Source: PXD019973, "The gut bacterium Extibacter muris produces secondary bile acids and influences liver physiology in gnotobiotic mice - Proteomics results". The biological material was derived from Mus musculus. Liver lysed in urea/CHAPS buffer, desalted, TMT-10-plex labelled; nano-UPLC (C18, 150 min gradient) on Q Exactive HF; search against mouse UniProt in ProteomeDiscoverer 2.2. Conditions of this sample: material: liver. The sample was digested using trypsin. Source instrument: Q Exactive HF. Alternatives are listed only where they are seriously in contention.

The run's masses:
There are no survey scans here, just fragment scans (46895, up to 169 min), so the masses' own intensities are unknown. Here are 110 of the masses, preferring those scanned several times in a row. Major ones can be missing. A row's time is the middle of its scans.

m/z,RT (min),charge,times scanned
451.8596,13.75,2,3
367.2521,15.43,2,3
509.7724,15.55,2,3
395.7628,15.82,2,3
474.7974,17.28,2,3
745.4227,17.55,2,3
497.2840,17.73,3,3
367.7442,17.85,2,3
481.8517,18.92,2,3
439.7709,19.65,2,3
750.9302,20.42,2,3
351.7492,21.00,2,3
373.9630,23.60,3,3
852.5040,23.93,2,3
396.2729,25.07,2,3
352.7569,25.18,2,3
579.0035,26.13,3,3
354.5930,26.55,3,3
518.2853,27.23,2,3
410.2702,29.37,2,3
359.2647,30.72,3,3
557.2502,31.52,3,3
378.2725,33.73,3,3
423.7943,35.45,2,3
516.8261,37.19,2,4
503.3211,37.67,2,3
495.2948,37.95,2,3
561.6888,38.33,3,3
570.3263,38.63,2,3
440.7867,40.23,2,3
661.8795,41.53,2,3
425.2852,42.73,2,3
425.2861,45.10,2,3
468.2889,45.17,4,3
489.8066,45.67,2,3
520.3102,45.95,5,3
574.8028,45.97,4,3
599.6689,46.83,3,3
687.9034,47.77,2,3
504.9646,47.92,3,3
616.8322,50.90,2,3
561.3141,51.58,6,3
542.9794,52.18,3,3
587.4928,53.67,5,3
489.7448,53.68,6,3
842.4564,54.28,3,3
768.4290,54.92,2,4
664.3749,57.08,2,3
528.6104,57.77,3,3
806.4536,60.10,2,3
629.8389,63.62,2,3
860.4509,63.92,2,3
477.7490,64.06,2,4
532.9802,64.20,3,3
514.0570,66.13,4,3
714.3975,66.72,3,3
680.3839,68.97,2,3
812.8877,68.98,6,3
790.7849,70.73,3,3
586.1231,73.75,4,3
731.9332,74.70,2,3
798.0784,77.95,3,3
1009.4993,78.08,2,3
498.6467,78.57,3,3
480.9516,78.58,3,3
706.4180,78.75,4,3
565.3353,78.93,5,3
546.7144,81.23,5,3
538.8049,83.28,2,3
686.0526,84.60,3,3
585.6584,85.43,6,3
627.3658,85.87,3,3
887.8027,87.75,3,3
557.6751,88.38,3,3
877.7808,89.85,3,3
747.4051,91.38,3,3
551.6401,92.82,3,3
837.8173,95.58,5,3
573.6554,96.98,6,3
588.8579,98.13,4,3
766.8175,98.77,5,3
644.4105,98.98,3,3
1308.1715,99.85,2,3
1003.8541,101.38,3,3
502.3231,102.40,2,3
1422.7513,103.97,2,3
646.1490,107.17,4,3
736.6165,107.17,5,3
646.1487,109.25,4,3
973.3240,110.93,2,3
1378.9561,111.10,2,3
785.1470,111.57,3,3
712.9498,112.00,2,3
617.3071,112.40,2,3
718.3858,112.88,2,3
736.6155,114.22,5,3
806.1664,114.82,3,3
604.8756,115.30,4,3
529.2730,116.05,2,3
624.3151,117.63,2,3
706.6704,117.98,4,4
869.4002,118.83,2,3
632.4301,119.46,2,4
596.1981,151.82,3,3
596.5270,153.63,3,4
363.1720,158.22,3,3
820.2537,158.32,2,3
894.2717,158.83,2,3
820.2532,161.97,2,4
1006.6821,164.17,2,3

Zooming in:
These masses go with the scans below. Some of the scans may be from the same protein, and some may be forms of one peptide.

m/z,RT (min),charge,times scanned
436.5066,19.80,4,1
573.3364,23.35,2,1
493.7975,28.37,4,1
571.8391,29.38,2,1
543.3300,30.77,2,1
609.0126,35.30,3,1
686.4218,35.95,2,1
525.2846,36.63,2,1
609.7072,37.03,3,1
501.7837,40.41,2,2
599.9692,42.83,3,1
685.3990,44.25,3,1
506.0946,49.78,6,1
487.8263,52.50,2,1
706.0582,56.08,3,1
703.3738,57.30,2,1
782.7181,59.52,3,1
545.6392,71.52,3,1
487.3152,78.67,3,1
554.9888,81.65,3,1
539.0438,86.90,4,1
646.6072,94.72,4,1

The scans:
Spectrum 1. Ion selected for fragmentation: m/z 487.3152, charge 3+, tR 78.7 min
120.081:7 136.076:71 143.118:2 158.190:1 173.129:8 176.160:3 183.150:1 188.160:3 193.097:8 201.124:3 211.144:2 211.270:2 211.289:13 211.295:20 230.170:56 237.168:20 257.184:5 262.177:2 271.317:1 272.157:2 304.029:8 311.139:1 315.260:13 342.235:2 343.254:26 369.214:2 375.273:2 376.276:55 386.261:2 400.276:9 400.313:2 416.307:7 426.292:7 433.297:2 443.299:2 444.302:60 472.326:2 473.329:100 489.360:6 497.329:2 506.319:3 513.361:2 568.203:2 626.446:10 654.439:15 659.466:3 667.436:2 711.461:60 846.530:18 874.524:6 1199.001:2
Peak identities: 376.276 -> y1 +K[TMT6plex] | 473.329 -> y2 +P | 237.168 -> y2²⁺ | 343.254 -> b1 +[TMT6plex]-L | 444.302 -> b2 +T | 654.439 -> b4 +PI | 711.461 -> b5 +G | 874.524 -> b6 +Y | 426.292 -> b2-H2O | 315.260 -> a1 | 416.307 -> a2 | 513.361 -> a3 | 626.446 -> a4 | 846.530 -> a6 | 183.150 -> int PI-CO | 211.144 -> int PI | 369.214 -> int TPIG | 136.076 -> Y immonium | 230.170 -> whole tag
Leading candidate: [TMT6plex]-LTPIGYIPK[TMT6plex]
P(correct): 99%
From: Phosphoenolpyruvate carboxykinase, cytosolic [GTP] (Pck1, Q9Z2V4)

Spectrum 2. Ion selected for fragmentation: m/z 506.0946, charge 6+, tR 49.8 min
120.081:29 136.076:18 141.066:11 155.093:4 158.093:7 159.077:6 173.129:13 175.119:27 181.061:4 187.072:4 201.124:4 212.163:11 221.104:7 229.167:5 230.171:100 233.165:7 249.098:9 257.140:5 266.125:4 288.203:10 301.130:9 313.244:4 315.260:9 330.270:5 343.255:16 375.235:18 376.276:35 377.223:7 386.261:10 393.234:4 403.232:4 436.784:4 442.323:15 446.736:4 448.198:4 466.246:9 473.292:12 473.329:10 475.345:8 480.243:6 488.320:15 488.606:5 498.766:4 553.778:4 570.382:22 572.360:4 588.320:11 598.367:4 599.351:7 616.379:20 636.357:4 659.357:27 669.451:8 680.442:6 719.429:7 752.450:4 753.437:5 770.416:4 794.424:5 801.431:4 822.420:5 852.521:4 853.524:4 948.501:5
Peak identities: 175.119 -> y1 +R | 288.203 -> y2 +L | 375.235 -> y3 +S | 488.320 -> y4 +L | 616.379 -> y5 +Q | 753.437 -> y6 +H | 377.223 -> y6²⁺ | 498.766 -> y8²⁺ +NE | 187.072 -> b2 +AD | 659.357 -> b4 +K[TMT6plex]D | 822.420 -> b5 +Y | 480.243 -> b6²⁺ +H | 553.778 -> b7²⁺ +F | 488.606 -> b8³⁺ +K[TMT6plex] | 158.093 -> y1-NH3 | 598.367 -> y5-H2O | 599.351 -> y5-NH3 | 159.077 -> a2 | 794.424 -> a5 | 448.198 -> int YHF | 572.360 -> int K[TMT6plex]VD | 588.320 -> int DK[TMT6plex]D | 636.357 -> int K[TMT6plex]DY | 719.429 -> int FK[TMT6plex]VD | 120.081 -> F immonium | 136.076 -> Y immonium | 230.171 -> whole tag
Leading candidate: ADK[TMT6plex]DYHFK[TMT6plex]VDNDENEHQLSLR
P(correct): 99%
From: Nucleophosmin (Npm1, Q61937)

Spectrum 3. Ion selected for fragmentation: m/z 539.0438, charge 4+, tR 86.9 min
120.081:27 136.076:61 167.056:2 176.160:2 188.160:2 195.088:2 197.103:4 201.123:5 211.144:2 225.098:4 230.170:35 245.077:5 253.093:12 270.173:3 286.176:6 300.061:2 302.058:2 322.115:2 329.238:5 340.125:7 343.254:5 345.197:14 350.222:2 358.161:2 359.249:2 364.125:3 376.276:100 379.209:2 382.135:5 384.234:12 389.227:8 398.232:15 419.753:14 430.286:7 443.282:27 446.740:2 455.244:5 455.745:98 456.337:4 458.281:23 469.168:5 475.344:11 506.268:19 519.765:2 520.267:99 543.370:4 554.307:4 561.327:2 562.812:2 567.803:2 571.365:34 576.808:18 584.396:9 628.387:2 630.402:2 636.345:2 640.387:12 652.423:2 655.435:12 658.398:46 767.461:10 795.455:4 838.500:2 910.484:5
Peak identities: 376.276 -> y1 +K[TMT6plex] | 270.173 -> y2²⁺ +Y | 652.423 -> y3 +I | 345.197 -> b1 +[TMT6plex]-D | 458.281 -> b2 +L | 571.365 -> b3 +I | 658.398 -> b4 +S | 795.455 -> b5 +H | 398.232 -> b5²⁺ | 910.484 -> b6 +D | 455.745 -> b6²⁺ | 520.267 -> b7²⁺ +E | 576.808 -> b8²⁺ +L | 359.249 -> y1-NH3 | 640.387 -> b4-H2O | 389.227 -> b5-H2O²⁺ | 446.740 -> b6-H2O²⁺ | 567.803 -> b8-H2O²⁺ | 430.286 -> a2 | 543.370 -> a3 | 630.402 -> a4 | 767.461 -> a5 | 197.103 -> int SH-CO | 201.123 -> int IS | 225.098 -> int SH | 245.077 -> int DE | 253.093 -> int HD | 322.115 -> int SHD-H2O | 340.125 -> int SHD | 358.161 -> int DEL | 364.125 -> int HDE-H2O | 382.135 -> int HDE | 469.168 -> int SHDE | 120.081 -> F immonium | 136.076 -> Y immonium | 230.170 -> whole tag
Leading candidate: [TMT6plex]-DLISHDELFSDIYK[TMT6plex]
P(correct): 99%
From: Translationally-controlled tumor protein (Tpt1, P63028)

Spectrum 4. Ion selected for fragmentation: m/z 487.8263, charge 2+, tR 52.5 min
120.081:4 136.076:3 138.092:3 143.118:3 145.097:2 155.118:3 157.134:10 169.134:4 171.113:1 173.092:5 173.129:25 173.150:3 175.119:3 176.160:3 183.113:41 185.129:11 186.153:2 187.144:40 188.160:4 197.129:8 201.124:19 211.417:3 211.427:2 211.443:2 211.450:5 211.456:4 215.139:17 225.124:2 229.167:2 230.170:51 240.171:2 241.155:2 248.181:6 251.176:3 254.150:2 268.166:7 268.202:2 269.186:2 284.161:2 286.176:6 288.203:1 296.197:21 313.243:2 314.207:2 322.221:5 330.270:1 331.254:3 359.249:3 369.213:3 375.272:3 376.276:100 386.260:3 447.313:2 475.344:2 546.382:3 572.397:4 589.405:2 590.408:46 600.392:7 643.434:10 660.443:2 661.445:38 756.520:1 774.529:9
Peak identities: 376.276 -> y1 +K[TMT6plex] | 590.408 -> y3 +TL | 661.445 -> y4 +A | 774.529 -> y5 +L | 201.124 -> b2 +VT | 314.207 -> b3 +L | 359.249 -> y1-NH3 | 572.397 -> y3-H2O | 643.434 -> y4-H2O | 322.221 -> y4-H2O²⁺ | 756.520 -> y5-H2O | 183.113 -> b2-H2O | 296.197 -> b3-H2O | 173.129 -> a2 | 145.097 -> int AT-CO | 157.134 -> int LA-CO | 173.092 -> int AT | 185.129 -> int LA | 187.144 -> int TL-CO | 197.129 -> int TL-H2O | 215.139 -> int TL | 268.166 -> int TLA-H2O | 286.176 -> int TLA | 230.170 -> whole tag
Leading candidate: VTLATLK[TMT6plex]
P(correct): 90%
From: Nucleophosmin (Npm1, Q61937)

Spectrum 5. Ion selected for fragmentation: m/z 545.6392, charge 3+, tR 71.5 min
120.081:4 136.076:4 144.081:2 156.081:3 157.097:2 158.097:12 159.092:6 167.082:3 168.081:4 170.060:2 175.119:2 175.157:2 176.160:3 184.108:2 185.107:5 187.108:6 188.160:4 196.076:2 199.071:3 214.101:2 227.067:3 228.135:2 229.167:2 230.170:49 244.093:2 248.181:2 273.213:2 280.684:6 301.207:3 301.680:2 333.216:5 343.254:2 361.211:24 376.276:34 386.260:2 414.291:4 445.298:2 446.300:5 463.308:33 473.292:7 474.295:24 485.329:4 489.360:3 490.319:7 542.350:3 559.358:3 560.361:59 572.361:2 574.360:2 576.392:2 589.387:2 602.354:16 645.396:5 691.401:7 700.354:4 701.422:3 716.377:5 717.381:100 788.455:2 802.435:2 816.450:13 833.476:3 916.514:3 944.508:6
Peak identities: 376.276 -> y1 +K[TMT6plex] | 463.308 -> y2 +S | 560.361 -> y3 +P | 280.684 -> y3²⁺ | 691.401 -> y4 +M | 361.211 -> b1 +[TMT6plex]-M | 474.295 -> b2 +L | 602.354 -> b3 +Q | 717.381 -> b4 +D | 816.450 -> b5 +V | 944.508 -> b6 +Q | 445.298 -> y2-H2O | 542.350 -> y3-H2O | 802.435 -> y5-NH3 | 700.354 -> b4-NH3 | 333.216 -> a1 | 446.300 -> a2 | 574.360 -> a3 | 788.455 -> a5 | 916.514 -> a6 | 228.135 -> int VQ | 244.093 -> int QD | 230.170 -> whole tag
Leading candidate: [TMT6plex]-MLQDVQMPSK[TMT6plex]
P(correct): 99%
From: Dipeptidyl peptidase 4 (Dpp4, P28843)

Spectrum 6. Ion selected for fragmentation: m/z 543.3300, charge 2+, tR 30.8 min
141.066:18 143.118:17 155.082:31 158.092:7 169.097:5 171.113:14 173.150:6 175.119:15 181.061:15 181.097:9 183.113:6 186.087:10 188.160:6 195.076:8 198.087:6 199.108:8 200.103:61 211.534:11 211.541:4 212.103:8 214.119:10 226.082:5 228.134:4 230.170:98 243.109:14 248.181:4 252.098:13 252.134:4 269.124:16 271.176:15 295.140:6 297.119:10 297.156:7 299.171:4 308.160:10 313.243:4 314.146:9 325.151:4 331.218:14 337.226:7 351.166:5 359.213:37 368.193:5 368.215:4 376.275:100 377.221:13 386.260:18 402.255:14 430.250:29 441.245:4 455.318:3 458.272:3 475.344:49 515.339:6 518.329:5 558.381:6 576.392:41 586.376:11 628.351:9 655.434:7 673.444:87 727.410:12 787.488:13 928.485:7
Peak identities: 376.275 -> y1 +K[TMT6plex] | 475.344 -> y2 +V | 576.392 -> y3 +T | 673.444 -> y4 +P | 337.226 -> y4²⁺ | 787.488 -> y5 +N | 200.103 -> b3 +AGA | 299.171 -> b4 +V | 558.381 -> y3-H2O | 655.434 -> y4-H2O | 271.176 -> a4 | 228.134 -> int GAV | 230.170 -> whole tag
Leading candidate: AGAVNPTVK[TMT6plex]
P(correct): 99%
From: Dipeptidyl peptidase 4 (Dpp4, P28843)

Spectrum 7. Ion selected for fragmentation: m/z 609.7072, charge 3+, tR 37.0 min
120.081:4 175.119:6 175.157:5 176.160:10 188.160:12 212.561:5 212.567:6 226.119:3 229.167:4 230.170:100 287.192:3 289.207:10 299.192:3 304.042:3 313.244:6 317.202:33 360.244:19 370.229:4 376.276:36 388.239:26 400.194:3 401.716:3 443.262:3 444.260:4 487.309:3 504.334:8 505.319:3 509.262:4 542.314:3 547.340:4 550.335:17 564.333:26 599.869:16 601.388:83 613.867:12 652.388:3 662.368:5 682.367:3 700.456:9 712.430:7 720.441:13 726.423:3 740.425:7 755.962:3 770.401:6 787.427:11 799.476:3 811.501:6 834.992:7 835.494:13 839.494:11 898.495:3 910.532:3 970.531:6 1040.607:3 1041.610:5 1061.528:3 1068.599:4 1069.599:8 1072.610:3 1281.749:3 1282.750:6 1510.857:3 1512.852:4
Peak identities: 376.276 -> y1 +K[TMT6plex] | 504.334 -> y2 +Q | 601.388 -> y3 +P | 700.456 -> y4 +V | 720.441 -> y10²⁺ | 755.962 -> y11²⁺ +A | 317.202 -> b1 +[TMT6plex]-S | 388.239 -> b2 +A | 542.314 -> b4 +PG | 770.401 -> b7 +GGN | 564.333 -> b8²⁺ +K[TMT6plex] | 613.867 -> b9²⁺ +V | 726.423 -> b11²⁺ +PQ | 487.309 -> y2-NH3 | 370.229 -> b2-H2O | 289.207 -> a1 | 360.244 -> a2 | 226.119 -> int PQ | 740.425 -> int PGGGNK[TMT6plex] | 230.170 -> whole tag
Leading candidate: [TMT6plex]-SAPGGGNK[TMT6plex]VPQK[TMT6plex]
P(correct): 99%
From: Nucleophosmin (Npm1, Q61937)

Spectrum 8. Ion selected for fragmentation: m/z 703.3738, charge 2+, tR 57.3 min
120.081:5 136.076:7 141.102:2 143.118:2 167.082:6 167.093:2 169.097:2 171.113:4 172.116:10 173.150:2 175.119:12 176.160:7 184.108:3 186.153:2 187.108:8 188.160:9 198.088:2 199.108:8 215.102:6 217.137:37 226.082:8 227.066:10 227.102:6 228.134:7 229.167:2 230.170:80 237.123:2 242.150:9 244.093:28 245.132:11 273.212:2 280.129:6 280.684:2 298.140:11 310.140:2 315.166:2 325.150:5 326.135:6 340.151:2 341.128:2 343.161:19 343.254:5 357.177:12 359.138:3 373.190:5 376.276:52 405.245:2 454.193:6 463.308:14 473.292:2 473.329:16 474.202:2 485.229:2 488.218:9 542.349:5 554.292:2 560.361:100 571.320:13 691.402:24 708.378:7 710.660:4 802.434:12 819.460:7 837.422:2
Relative to scan 5, the neutral mass is about 229.16 Da lighter. The peaks in common include that scan's y1, y2, y3 and y4. Moved by the same mass: scan 5's b2 to 245.132, b3 to 373.190, b4 to 488.218.
Peak identities: 376.276 -> y1 +K[TMT6plex] | 463.308 -> y2 +S | 560.361 -> y3 +P | 691.402 -> y4 +M | 819.460 -> y5 +Q | 245.132 -> b2 +ML | 373.190 -> b3 +Q | 488.218 -> b4 +D | 542.349 -> y3-H2O | 802.434 -> y5-NH3 | 217.137 -> a2 | 187.108 -> int DV-CO | 215.102 -> int DV | 228.134 -> int VQ | 242.150 -> int LQ | 244.093 -> int QD | 343.161 -> int QDV | 357.177 -> int LQD | 474.202 -> int DVQM | 230.170 -> whole tag
Leading candidate: MLQDVQMPSK[TMT6plex]
P(correct): 99%
From: Dipeptidyl peptidase 4 (Dpp4, P28843)

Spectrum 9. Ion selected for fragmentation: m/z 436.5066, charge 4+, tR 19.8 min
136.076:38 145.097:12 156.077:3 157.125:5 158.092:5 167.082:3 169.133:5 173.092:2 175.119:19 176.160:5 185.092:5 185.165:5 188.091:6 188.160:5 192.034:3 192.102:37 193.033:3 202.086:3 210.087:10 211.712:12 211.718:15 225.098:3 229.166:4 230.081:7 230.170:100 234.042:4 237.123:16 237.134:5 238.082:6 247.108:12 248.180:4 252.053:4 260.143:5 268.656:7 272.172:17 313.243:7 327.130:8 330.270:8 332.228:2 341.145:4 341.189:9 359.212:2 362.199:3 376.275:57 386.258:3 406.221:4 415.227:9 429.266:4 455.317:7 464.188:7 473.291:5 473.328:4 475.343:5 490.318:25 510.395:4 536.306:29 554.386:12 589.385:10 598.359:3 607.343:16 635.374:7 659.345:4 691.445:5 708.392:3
Peak identities: 376.275 -> y1 +K[TMT6plex] | 490.318 -> y2 +N | 589.385 -> y3 +V | 455.317 -> b2 +K[TMT6plex]P | 554.386 -> b3 +V | 691.445 -> b4 +H | 473.291 -> y2-NH3 | 330.270 -> a1 | 230.170 -> whole tag
Leading candidate: K[TMT6plex]PVHPNDHVNK[TMT6plex]
P(correct): 80%
Competing matches: anything else (prob. 20%)
From: Fumarate hydratase, mitochondrial (Fh, P97807), if the peptide is right

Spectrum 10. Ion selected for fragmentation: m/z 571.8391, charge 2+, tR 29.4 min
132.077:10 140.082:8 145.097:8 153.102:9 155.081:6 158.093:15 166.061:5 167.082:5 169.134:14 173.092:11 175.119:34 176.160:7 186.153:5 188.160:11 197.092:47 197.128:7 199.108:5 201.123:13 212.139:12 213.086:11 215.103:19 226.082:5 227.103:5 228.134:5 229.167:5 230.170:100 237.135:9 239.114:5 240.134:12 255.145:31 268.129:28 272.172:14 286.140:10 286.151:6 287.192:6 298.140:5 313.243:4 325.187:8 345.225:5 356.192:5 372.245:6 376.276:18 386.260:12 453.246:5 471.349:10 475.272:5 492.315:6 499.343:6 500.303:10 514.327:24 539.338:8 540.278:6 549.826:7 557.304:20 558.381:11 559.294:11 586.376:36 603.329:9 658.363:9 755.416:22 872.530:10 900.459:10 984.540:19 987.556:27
Peak identities: 175.119 -> y1 +R | 272.172 -> y2 +P | 557.304 -> y5 +PST | 514.327 -> y7²⁺ +LK[TMT6plex] | 586.376 -> b3 +DLK[TMT6plex] | 158.093 -> y1-NH3 | 255.145 -> y2-NH3 | 356.192 -> y3-NH3 | 540.278 -> y5-NH3 | 201.123 -> a2 | 558.381 -> a3 | 268.129 -> int PST-H2O | 286.140 -> int PST | 230.170 -> whole tag
Leading candidate: DLK[TMT6plex]PSTPR
P(correct): 98%
From: Nucleophosmin (Npm1, Q61937)

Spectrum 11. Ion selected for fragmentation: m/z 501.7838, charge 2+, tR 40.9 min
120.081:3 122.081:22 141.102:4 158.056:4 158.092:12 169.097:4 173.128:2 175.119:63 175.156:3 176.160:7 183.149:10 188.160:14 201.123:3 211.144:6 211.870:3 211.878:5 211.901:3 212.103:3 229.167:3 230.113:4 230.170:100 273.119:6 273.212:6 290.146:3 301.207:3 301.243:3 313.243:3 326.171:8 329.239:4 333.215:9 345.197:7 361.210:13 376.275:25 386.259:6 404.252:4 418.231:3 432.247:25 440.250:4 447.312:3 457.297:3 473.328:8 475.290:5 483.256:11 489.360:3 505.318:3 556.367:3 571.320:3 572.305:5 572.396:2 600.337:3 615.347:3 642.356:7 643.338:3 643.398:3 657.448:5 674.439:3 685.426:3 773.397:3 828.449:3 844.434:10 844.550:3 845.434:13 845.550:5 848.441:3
Peak identities: 175.119 -> y1 +R | 290.146 -> y2 +D | 571.320 -> y5 +API | 642.356 -> y6 +A | 361.210 -> b1 +[TMT6plex]-M | 432.247 -> b2 +A | 600.337 -> b4 +AP | 828.449 -> b6 +ID | 158.092 -> y1-NH3 | 273.119 -> y2-NH3 | 483.256 -> y4-NH3 | 333.215 -> a1 | 404.252 -> a2 | 475.290 -> a3 | 326.171 -> int PID | 230.170 -> whole tag
Leading candidate: [TMT6plex]-MAAPIDR
P(correct): 98%
From: Heterogeneous nuclear ribonucleoprotein M (Hnrnpm, Q9D0E1)

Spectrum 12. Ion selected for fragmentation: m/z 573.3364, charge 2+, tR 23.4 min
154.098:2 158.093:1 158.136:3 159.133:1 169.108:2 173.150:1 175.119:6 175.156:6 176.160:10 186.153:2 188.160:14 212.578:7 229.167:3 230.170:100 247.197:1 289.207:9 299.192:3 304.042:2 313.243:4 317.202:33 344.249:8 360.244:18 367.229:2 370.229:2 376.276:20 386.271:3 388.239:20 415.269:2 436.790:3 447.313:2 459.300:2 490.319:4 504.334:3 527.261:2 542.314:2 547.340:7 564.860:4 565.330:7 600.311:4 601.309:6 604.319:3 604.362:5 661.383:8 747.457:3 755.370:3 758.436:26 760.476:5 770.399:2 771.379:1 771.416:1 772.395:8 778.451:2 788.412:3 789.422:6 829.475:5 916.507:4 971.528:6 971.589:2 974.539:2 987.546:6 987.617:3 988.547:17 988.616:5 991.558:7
Relative to scan 7, the neutral mass is about 681.44 Da lighter. Recurring here: that scan's b1, b2, b4, b7 and y1.
Peak identities: 376.276 -> y1 +K[TMT6plex] | 490.319 -> y2 +N | 547.340 -> y3 +G | 604.362 -> y4 +G | 661.383 -> y5 +G | 758.436 -> y6 +P | 829.475 -> y7 +A | 317.202 -> b1 +[TMT6plex]-S | 388.239 -> b2 +A | 542.314 -> b4 +PG | 770.399 -> b7 +GGN | 370.229 -> b2-H2O | 289.207 -> a1 | 360.244 -> a2 | 230.170 -> whole tag
Leading candidate: [TMT6plex]-SAPGGGNK[TMT6plex]
P(correct): 99%
From: Nucleophosmin (Npm1, Q61937)

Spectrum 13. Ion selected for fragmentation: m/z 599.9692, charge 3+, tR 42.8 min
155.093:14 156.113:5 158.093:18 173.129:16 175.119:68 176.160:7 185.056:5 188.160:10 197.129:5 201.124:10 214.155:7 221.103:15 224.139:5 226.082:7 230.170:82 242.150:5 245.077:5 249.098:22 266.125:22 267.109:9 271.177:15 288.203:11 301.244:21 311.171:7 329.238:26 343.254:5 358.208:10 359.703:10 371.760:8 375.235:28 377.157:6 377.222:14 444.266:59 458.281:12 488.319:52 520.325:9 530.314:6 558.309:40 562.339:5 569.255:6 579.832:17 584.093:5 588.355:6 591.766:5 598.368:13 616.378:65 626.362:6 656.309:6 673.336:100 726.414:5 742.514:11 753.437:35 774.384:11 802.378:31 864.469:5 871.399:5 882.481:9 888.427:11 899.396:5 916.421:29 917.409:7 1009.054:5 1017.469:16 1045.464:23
Against scan 2, this peptide measures about 1233.64 Da lighter. Recurring here: scan 2's y1, y2, y3, y4, y5, y6 and y6²⁺.
Peak identities: 175.119 -> y1 +R | 288.203 -> y2 +L | 375.235 -> y3 +S | 488.319 -> y4 +L | 616.378 -> y5 +Q | 753.437 -> y6 +H | 377.222 -> y6²⁺ | 882.481 -> y7 +E | 329.238 -> b1 +[TMT6plex]-V | 444.266 -> b2 +D | 558.309 -> b3 +N | 673.336 -> b4 +D | 802.378 -> b5 +E | 916.421 -> b6 +N | 1045.464 -> b7 +E | 591.766 -> b8²⁺ +H | 158.093 -> y1-NH3 | 271.177 -> y2-NH3 | 358.208 -> y3-NH3 | 598.368 -> y5-H2O | 864.469 -> y7-H2O | 656.309 -> b4-NH3 | 899.396 -> b6-NH3 | 301.244 -> a1 | 530.314 -> a3 | 774.384 -> a5 | 888.427 -> a6 | 1017.469 -> a7 | 173.129 -> int LS-CO | 201.124 -> int LS | 214.155 -> int QL-CO | 242.150 -> int QL | 245.077 -> int DE | 249.098 -> int EH-H2O | 266.125 -> int HQ | 267.109 -> int EH | 230.170 -> whole tag
Leading candidate: [TMT6plex]-VDNDENEHQLSLR
P(correct): 99%
From: Nucleophosmin (Npm1, Q61937)

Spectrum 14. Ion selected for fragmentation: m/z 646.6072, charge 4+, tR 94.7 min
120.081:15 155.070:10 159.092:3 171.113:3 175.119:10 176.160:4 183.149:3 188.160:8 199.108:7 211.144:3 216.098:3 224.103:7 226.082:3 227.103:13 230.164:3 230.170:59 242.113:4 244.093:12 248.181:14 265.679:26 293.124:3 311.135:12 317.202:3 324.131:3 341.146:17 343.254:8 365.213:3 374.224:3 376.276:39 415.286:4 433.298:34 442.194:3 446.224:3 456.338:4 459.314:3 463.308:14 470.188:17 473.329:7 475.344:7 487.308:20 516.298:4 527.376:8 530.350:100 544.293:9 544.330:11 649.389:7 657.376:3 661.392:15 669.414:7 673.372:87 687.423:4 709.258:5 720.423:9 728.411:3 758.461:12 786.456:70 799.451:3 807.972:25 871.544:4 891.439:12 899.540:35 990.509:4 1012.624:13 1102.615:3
Peak identities: 376.276 -> y1 +K[TMT6plex] | 433.298 -> y2 +G | 530.350 -> y3 +P | 265.679 -> y3²⁺ | 661.392 -> y4 +M | 1102.615 -> y9 | 317.202 -> b1 +[TMT6plex]-S | 374.224 -> b2 +G | 487.308 -> b3 +L | 544.330 -> b4 +G | 673.372 -> b5 +E | 786.456 -> b6 +L | 899.540 -> b7 +I | 1012.624 -> b8 +L | 415.286 -> y2-H2O | 459.314 -> a3 | 758.461 -> a6 | 871.544 -> a7 | 171.113 -> int GL | 183.149 -> int LP-CO | 199.108 -> int PE-CO | 211.144 -> int LP | 216.098 -> int EN-CO | 224.103 -> int PGS-H2O | 226.082 -> int EN-H2O | 227.103 -> int PE | 242.113 -> int PGS | 244.093 -> int EN | 341.146 -> int PEN | 470.188 -> int PENE | 230.170 -> whole tag
Leading candidate: [TMT6plex]-SGLGELILPENEPGSSIMPGK[TMT6plex]
P(correct): 99%
From: Fumarate hydratase, mitochondrial (Fh, P97807)

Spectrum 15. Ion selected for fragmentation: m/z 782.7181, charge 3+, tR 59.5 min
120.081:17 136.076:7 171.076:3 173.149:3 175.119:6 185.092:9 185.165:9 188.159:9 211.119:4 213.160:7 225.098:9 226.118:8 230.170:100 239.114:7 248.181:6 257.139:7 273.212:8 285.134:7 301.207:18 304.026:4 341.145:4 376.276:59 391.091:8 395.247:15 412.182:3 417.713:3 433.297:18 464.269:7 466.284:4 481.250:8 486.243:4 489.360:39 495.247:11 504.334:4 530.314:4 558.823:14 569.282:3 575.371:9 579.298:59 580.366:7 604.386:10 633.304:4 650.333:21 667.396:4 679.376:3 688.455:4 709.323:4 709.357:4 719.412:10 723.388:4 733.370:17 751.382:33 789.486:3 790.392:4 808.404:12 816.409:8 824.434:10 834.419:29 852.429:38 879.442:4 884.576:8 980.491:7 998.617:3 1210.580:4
Peak identities: 376.276 -> y1 +K[TMT6plex] | 489.360 -> y2 +I | 604.386 -> y3 +D | 719.412 -> y4 +D | 879.442 -> y5 +C[Carbamidomethyl] | 980.491 -> y6 +T | 1210.580 -> y8 +ET | 301.207 -> b1 +[TMT6plex]-A | 464.269 -> b2 +Y | 579.298 -> b3 +D | 650.333 -> b4 +A | 751.382 -> b5 +T | 852.429 -> b6 +T | 495.247 -> b7²⁺ +H | 633.304 -> b9²⁺ +FE | 733.370 -> b5-H2O | 834.419 -> b6-H2O | 486.243 -> b7-H2O²⁺ | 273.212 -> a1 | 723.388 -> a5 | 824.434 -> a6 | 211.119 -> int TH-CO | 239.114 -> int TH | 257.139 -> int HF-CO | 285.134 -> int HF | 391.091 -> int C[Carbamidomethyl]DD | 120.081 -> F immonium | 136.076 -> Y immonium | 230.170 -> whole tag
Leading candidate: [TMT6plex]-AYDATTHFETTC[Carbamidomethyl]DDIK[TMT6plex]
P(correct): 99%
From: Rab GDP dissociation inhibitor beta (Gdi2, Q61598)

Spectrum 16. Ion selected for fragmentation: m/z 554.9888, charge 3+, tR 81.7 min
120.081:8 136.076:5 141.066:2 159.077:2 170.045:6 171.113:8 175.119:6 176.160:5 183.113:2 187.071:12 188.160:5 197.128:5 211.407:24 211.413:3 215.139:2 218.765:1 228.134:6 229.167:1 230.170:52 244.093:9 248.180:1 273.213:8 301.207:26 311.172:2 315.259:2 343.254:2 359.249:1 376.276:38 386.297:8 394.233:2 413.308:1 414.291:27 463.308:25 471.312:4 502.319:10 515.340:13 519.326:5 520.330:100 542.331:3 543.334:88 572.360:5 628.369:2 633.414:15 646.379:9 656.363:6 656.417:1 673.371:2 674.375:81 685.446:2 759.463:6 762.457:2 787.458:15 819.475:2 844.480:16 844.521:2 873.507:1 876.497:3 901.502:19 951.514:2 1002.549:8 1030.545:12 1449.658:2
Peak identities: 376.276 -> y1 +K[TMT6plex] | 463.308 -> y2 +S | 520.330 -> y3 +G | 633.414 -> y4 +L | 762.457 -> y5 +E | 819.475 -> y6 +G | 876.497 -> y7 +G | 301.207 -> b1 +[TMT6plex]-A | 414.291 -> b2 +I | 543.334 -> b3 +E | 674.375 -> b4 +M | 787.458 -> b5 +L | 844.480 -> b6 +G | 901.502 -> b7 +G | 1030.545 -> b8 +E | 359.249 -> y1-NH3 | 502.319 -> y3-H2O | 673.371 -> y11-NH3²⁺ | 656.363 -> b4-H2O | 273.213 -> a1 | 386.297 -> a2 | 515.340 -> a3 | 646.379 -> a4 | 759.463 -> a5 | 873.507 -> a7 | 1002.549 -> a8 | 159.077 -> int GE-CO | 171.113 -> int LG | 187.071 -> int GE | 228.134 -> int LGG | 244.093 -> int GGE | 230.170 -> whole tag
Leading candidate: [TMT6plex]-AIEMLGGELGSK[TMT6plex]
P(correct): 99%
From: Fumarate hydratase, mitochondrial (Fh, P97807)

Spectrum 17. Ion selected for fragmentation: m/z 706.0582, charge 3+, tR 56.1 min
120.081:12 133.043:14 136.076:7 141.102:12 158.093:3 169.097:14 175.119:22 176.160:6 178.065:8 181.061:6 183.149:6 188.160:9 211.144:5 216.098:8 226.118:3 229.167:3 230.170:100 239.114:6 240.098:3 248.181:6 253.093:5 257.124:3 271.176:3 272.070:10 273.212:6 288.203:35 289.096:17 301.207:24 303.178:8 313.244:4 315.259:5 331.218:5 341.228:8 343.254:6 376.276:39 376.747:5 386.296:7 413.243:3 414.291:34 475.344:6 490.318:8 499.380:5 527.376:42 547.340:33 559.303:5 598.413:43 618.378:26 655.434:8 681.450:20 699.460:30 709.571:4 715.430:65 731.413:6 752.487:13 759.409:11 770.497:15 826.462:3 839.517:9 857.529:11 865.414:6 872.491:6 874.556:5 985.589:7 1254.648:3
Peak identities: 376.276 -> y1 +K[TMT6plex] | 490.318 -> y2 +N | 547.340 -> y3 +G | 618.378 -> y4 +A | 715.430 -> y5 +P | 301.207 -> b1 +[TMT6plex]-A | 414.291 -> b2 +L | 527.376 -> b3 +L | 598.413 -> b4 +A | 699.460 -> b5 +T | 770.497 -> b6 +A | 857.529 -> b7 +S | 985.589 -> b8 +Q | 826.462 -> y6-NH3 | 681.450 -> b5-H2O | 752.487 -> b6-H2O | 839.517 -> b7-H2O | 273.212 -> a1 | 386.296 -> a2 | 499.380 -> a3 | 141.102 -> int PA-CO | 169.097 -> int PA | 216.098 -> int SQ | 226.118 -> int QP | 257.124 -> int QQ | 289.096 -> int QC[Carbamidomethyl] | 133.043 -> C(cam) immonium | 230.170 -> whole tag
Leading candidate: [TMT6plex]-ALLATASQC[Carbamidomethyl]QQPAGNK[TMT6plex]
P(correct): 99%
From: Adenylyl cyclase-associated protein 1 (Cap1, P40124)

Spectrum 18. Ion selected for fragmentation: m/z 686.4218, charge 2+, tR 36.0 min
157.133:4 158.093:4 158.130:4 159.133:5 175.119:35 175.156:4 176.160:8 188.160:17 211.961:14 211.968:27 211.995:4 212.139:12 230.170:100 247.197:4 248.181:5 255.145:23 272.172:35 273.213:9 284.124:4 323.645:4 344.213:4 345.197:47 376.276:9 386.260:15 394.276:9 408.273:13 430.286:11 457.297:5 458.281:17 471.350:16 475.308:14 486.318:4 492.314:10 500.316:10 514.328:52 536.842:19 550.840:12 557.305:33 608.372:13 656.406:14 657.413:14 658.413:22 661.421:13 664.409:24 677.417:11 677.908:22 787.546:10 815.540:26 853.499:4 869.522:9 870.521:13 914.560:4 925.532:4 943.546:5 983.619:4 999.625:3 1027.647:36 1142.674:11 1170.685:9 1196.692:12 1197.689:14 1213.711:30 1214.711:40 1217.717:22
Compared with scan 10, this peptide measures about 229.17 Da heavier. Shared peaks include that scan's y1, y2, y5 and y7²⁺. Shifted by that mass: scan 10's b3 to 815.540.
Peak identities: 175.119 -> y1 +R | 272.172 -> y2 +P | 557.305 -> y5 +PST | 914.560 -> y6 +K[TMT6plex] | 1027.647 -> y7 +L | 514.328 -> y7²⁺ | 345.197 -> b1 +[TMT6plex]-D | 458.281 -> b2 +L | 815.540 -> b3 +K[TMT6plex] | 999.625 -> b5 +PS | 500.316 -> b5²⁺ | 550.840 -> b6²⁺ +T | 158.093 -> y1-NH3 | 255.145 -> y2-NH3 | 430.286 -> a2 | 787.546 -> a3 | 677.417 -> precursor-H2O²⁺ | 677.908 -> precursor-NH3²⁺ | 230.170 -> whole tag
Leading candidate: [TMT6plex]-DLK[TMT6plex]PSTPR
P(correct): 99%
From: Nucleophosmin (Npm1, Q61937)

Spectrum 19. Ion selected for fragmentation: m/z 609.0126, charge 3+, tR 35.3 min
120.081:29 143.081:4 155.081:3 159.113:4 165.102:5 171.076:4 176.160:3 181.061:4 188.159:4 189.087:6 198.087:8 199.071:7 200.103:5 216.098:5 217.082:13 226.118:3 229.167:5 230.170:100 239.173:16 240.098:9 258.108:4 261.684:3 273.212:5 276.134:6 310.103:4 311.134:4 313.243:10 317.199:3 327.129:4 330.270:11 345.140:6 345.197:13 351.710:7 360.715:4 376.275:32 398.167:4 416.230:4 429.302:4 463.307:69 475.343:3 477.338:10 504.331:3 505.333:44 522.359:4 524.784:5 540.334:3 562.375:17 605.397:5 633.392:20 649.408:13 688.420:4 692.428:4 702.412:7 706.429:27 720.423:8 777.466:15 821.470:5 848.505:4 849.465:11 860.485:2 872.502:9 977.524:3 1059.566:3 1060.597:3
Peak identities: 376.275 -> y1 +K[TMT6plex] | 463.307 -> y2 +S | 562.375 -> y3 +V | 649.408 -> y4 +S | 706.429 -> y5 +G | 777.466 -> y6 +A | 848.505 -> y7 +A | 505.333 -> b2 +K[TMT6plex]F | 633.392 -> b3 +Q | 317.199 -> b3²⁺ | 720.423 -> b4 +S | 360.715 -> b4²⁺ | 849.465 -> b5 +E | 977.524 -> b6 +Q | 524.784 -> b7²⁺ +A | 688.420 -> y5-H2O | 702.412 -> b4-H2O | 351.710 -> b4-H2O²⁺ | 416.230 -> b5-H2O²⁺ | 330.270 -> a1 | 477.338 -> a2 | 605.397 -> a3 | 692.428 -> a4 | 821.470 -> a5 | 143.081 -> int AA | 189.087 -> int SE-CO | 198.087 -> int QS-H2O | 199.071 -> int SE-H2O | 200.103 -> int QA | 216.098 -> int QS | 217.082 -> int SE | 240.098 -> int EQ-H2O | 258.108 -> int EQ | 276.134 -> int FQ | 327.129 -> int QSE-H2O | 345.140 -> int QSE | 120.081 -> F immonium | 230.170 -> whole tag
Leading candidate: K[TMT6plex]FQSEQAAGSVSK[TMT6plex]
P(correct): 98%
From: Mitochondrial fission 1 protein (Fis1, Q9CQ92)

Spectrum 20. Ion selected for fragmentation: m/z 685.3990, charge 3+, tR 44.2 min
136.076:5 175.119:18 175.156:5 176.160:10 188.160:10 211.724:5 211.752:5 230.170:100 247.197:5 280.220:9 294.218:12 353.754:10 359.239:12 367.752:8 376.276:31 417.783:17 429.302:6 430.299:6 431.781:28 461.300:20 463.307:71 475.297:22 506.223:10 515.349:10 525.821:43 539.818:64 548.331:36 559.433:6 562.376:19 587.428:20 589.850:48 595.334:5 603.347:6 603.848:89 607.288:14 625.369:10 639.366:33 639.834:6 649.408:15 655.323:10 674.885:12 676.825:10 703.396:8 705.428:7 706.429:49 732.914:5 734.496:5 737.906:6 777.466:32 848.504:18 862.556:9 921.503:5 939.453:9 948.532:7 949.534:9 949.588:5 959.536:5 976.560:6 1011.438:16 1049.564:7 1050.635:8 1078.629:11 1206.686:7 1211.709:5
Relative to scan 19, this peptide measures about 229.16 Da heavier. The peaks in common include scan 19's y1, y2, y3, y4, y5, y6 and y7. Moved by the same mass, divided by the ion's charge: that scan's b2 to 734.496, b3 to 862.556, b3²⁺ to 431.781, b4 to 949.588, b4²⁺ to 475.297.
Peak identities: 376.276 -> y1 +K[TMT6plex] | 463.307 -> y2 +S | 562.376 -> y3 +V | 649.408 -> y4 +S | 706.429 -> y5 +G | 777.466 -> y6 +A | 848.504 -> y7 +A | 976.560 -> y8 +Q | 587.428 -> b1 +[TMT6plex]-K[TMT6plex] | 294.218 -> b1²⁺ | 734.496 -> b2 +F | 367.752 -> b2²⁺ | 862.556 -> b3 +Q | 431.781 -> b3²⁺ | 949.588 -> b4 +S | 475.297 -> b4²⁺ | 1078.629 -> b5 +E | 539.818 -> b5²⁺ | 1206.686 -> b6 +Q | 603.848 -> b6²⁺ | 639.366 -> b7²⁺ +A | 674.885 -> b8²⁺ +A | 703.396 -> b9²⁺ +G | 959.536 -> y8-NH3 | 359.239 -> b2-NH3²⁺ | 595.334 -> b6-NH3²⁺ | 737.906 -> b10-H2O²⁺ | 559.433 -> a1 | 1050.635 -> a5 | 230.170 -> whole tag
Leading candidate: [TMT6plex]-K[TMT6plex]FQSEQAAGSVSK[TMT6plex]
P(correct): 99%
From: Mitochondrial fission 1 protein (Fis1, Q9CQ92)

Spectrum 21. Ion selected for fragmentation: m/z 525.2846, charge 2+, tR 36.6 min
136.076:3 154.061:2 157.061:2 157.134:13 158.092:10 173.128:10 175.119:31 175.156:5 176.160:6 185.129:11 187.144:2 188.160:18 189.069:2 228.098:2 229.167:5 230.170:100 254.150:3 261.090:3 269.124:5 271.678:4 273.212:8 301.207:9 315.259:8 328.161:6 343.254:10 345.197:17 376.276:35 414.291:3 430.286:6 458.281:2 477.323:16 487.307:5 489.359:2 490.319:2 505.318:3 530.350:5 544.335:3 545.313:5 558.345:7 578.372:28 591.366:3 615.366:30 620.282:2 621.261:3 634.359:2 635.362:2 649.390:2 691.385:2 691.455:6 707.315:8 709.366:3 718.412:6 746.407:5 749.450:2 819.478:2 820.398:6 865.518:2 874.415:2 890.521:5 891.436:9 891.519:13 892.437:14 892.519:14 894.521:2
Peak identities: 175.119 -> y1 +R | 620.282 -> y6 | 707.315 -> y7 +S | 343.254 -> b1 +[TMT6plex]-I | 430.286 -> b2 +S | 487.307 -> b3 +G | 558.345 -> b4 +A | 615.366 -> b5 +G | 746.407 -> b6 +M | 158.092 -> y1-NH3 | 315.259 -> a1 | 530.350 -> a4 | 718.412 -> a6 | 230.170 -> whole tag
Leading candidate: [TMT6plex]-ISGAGMER
P(correct): 99%
From: Heterogeneous nuclear ribonucleoprotein M (Hnrnpm, Q9D0E1)

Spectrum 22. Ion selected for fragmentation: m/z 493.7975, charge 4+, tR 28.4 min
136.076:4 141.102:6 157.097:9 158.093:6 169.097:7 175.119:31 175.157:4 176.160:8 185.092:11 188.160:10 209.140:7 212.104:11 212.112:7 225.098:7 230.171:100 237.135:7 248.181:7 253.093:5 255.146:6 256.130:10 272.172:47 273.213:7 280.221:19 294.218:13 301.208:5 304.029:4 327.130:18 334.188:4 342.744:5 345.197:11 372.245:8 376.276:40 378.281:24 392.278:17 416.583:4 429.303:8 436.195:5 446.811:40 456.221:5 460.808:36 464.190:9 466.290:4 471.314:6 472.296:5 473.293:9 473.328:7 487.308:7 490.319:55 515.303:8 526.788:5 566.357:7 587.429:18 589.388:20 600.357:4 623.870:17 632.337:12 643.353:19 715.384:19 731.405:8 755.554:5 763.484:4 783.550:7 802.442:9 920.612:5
Peak identities: 376.276 -> y1 +K[TMT6plex] | 490.319 -> y2 +N | 589.388 -> y3 +V | 526.788 -> y7²⁺ | 587.429 -> b1 +[TMT6plex]-K[TMT6plex] | 294.218 -> b1²⁺ | 342.744 -> b2²⁺ +P | 783.550 -> b3 +V | 392.278 -> b3²⁺ | 920.612 -> b4 +H | 460.808 -> b4²⁺ | 566.357 -> b6²⁺ +PN | 623.870 -> b7²⁺ +D | 473.293 -> y2-NH3 | 755.554 -> a3 | 327.130 -> int PND | 334.188 -> int PVH | 464.190 -> int HPND | 230.171 -> whole tag
Leading candidate: [TMT6plex]-K[TMT6plex]PVHPNDHVNK[TMT6plex]
P(correct): 99%
From: Fumarate hydratase, mitochondrial (Fh, P97807)

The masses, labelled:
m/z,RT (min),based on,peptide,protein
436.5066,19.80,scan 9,K[TMT6plex]PVHPNDHVNK[TMT6plex] (uncertain),"Fh, if the peptide is right"
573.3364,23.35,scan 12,[TMT6plex]-SAPGGGNK[TMT6plex],Npm1
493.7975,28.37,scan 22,[TMT6plex]-K[TMT6plex]PVHPNDHVNK[TMT6plex],Fh
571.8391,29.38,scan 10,DLK[TMT6plex]PSTPR,Npm1
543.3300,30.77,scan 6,AGAVNPTVK[TMT6plex],Dpp4
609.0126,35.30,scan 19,K[TMT6plex]FQSEQAAGSVSK[TMT6plex],Fis1
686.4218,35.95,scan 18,[TMT6plex]-DLK[TMT6plex]PSTPR,Npm1
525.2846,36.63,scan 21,[TMT6plex]-ISGAGMER,Hnrnpm
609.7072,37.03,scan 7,[TMT6plex]-SAPGGGNK[TMT6plex]VPQK[TMT6plex],Npm1
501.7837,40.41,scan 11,[TMT6plex]-MAAPIDR,Hnrnpm
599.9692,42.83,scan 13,[TMT6plex]-VDNDENEHQLSLR,Npm1
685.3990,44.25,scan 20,[TMT6plex]-K[TMT6plex]FQSEQAAGSVSK[TMT6plex],Fis1
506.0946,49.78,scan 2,ADK[TMT6plex]DYHFK[TMT6plex]VDNDENEHQLSLR,Npm1
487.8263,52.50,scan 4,VTLATLK[TMT6plex],Npm1
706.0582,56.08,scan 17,[TMT6plex]-ALLATASQC[Carbamidomethyl]QQPAGNK[TMT6plex],Cap1
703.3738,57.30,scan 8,MLQDVQMPSK[TMT6plex],Dpp4
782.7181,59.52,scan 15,[TMT6plex]-AYDATTHFETTC[Carbamidomethyl]DDIK[TMT6plex],Gdi2
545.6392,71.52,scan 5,[TMT6plex]-MLQDVQMPSK[TMT6plex],Dpp4
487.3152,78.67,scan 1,[TMT6plex]-LTPIGYIPK[TMT6plex],Pck1
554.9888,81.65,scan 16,[TMT6plex]-AIEMLGGELGSK[TMT6plex],Fh
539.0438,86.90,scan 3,[TMT6plex]-DLISHDELFSDIYK[TMT6plex],Tpt1
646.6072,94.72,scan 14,[TMT6plex]-SGLGELILPENEPGSSIMPGK[TMT6plex],Fh

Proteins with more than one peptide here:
- Scans 2, 4, 7, 10, 12, 13 and 18: 6 peptides of Nucleophosmin (Npm1, Q61937). These scans cover residues 25-45, 74-80, 143-154 and 212-219 of its 292 residues.
- Scans 5, 6 and 8: 2 peptides of Dipeptidyl peptidase 4 (Dpp4, P28843). These scans cover residues 253-261 and 497-506 of its 760 residues.
- Scans 11 and 21: 2 peptides of Heterogeneous nuclear ribonucleoprotein M (Hnrnpm, Q9D0E1). These scans cover residues 410-417 and 496-502 of its 729 residues.
- Scans 14, 16 and 22: 3 peptides of Fumarate hydratase, mitochondrial (Fh, P97807). These scans cover residues 158-180 and 348-368 of its 507 residues. Scan 9 may belong here too.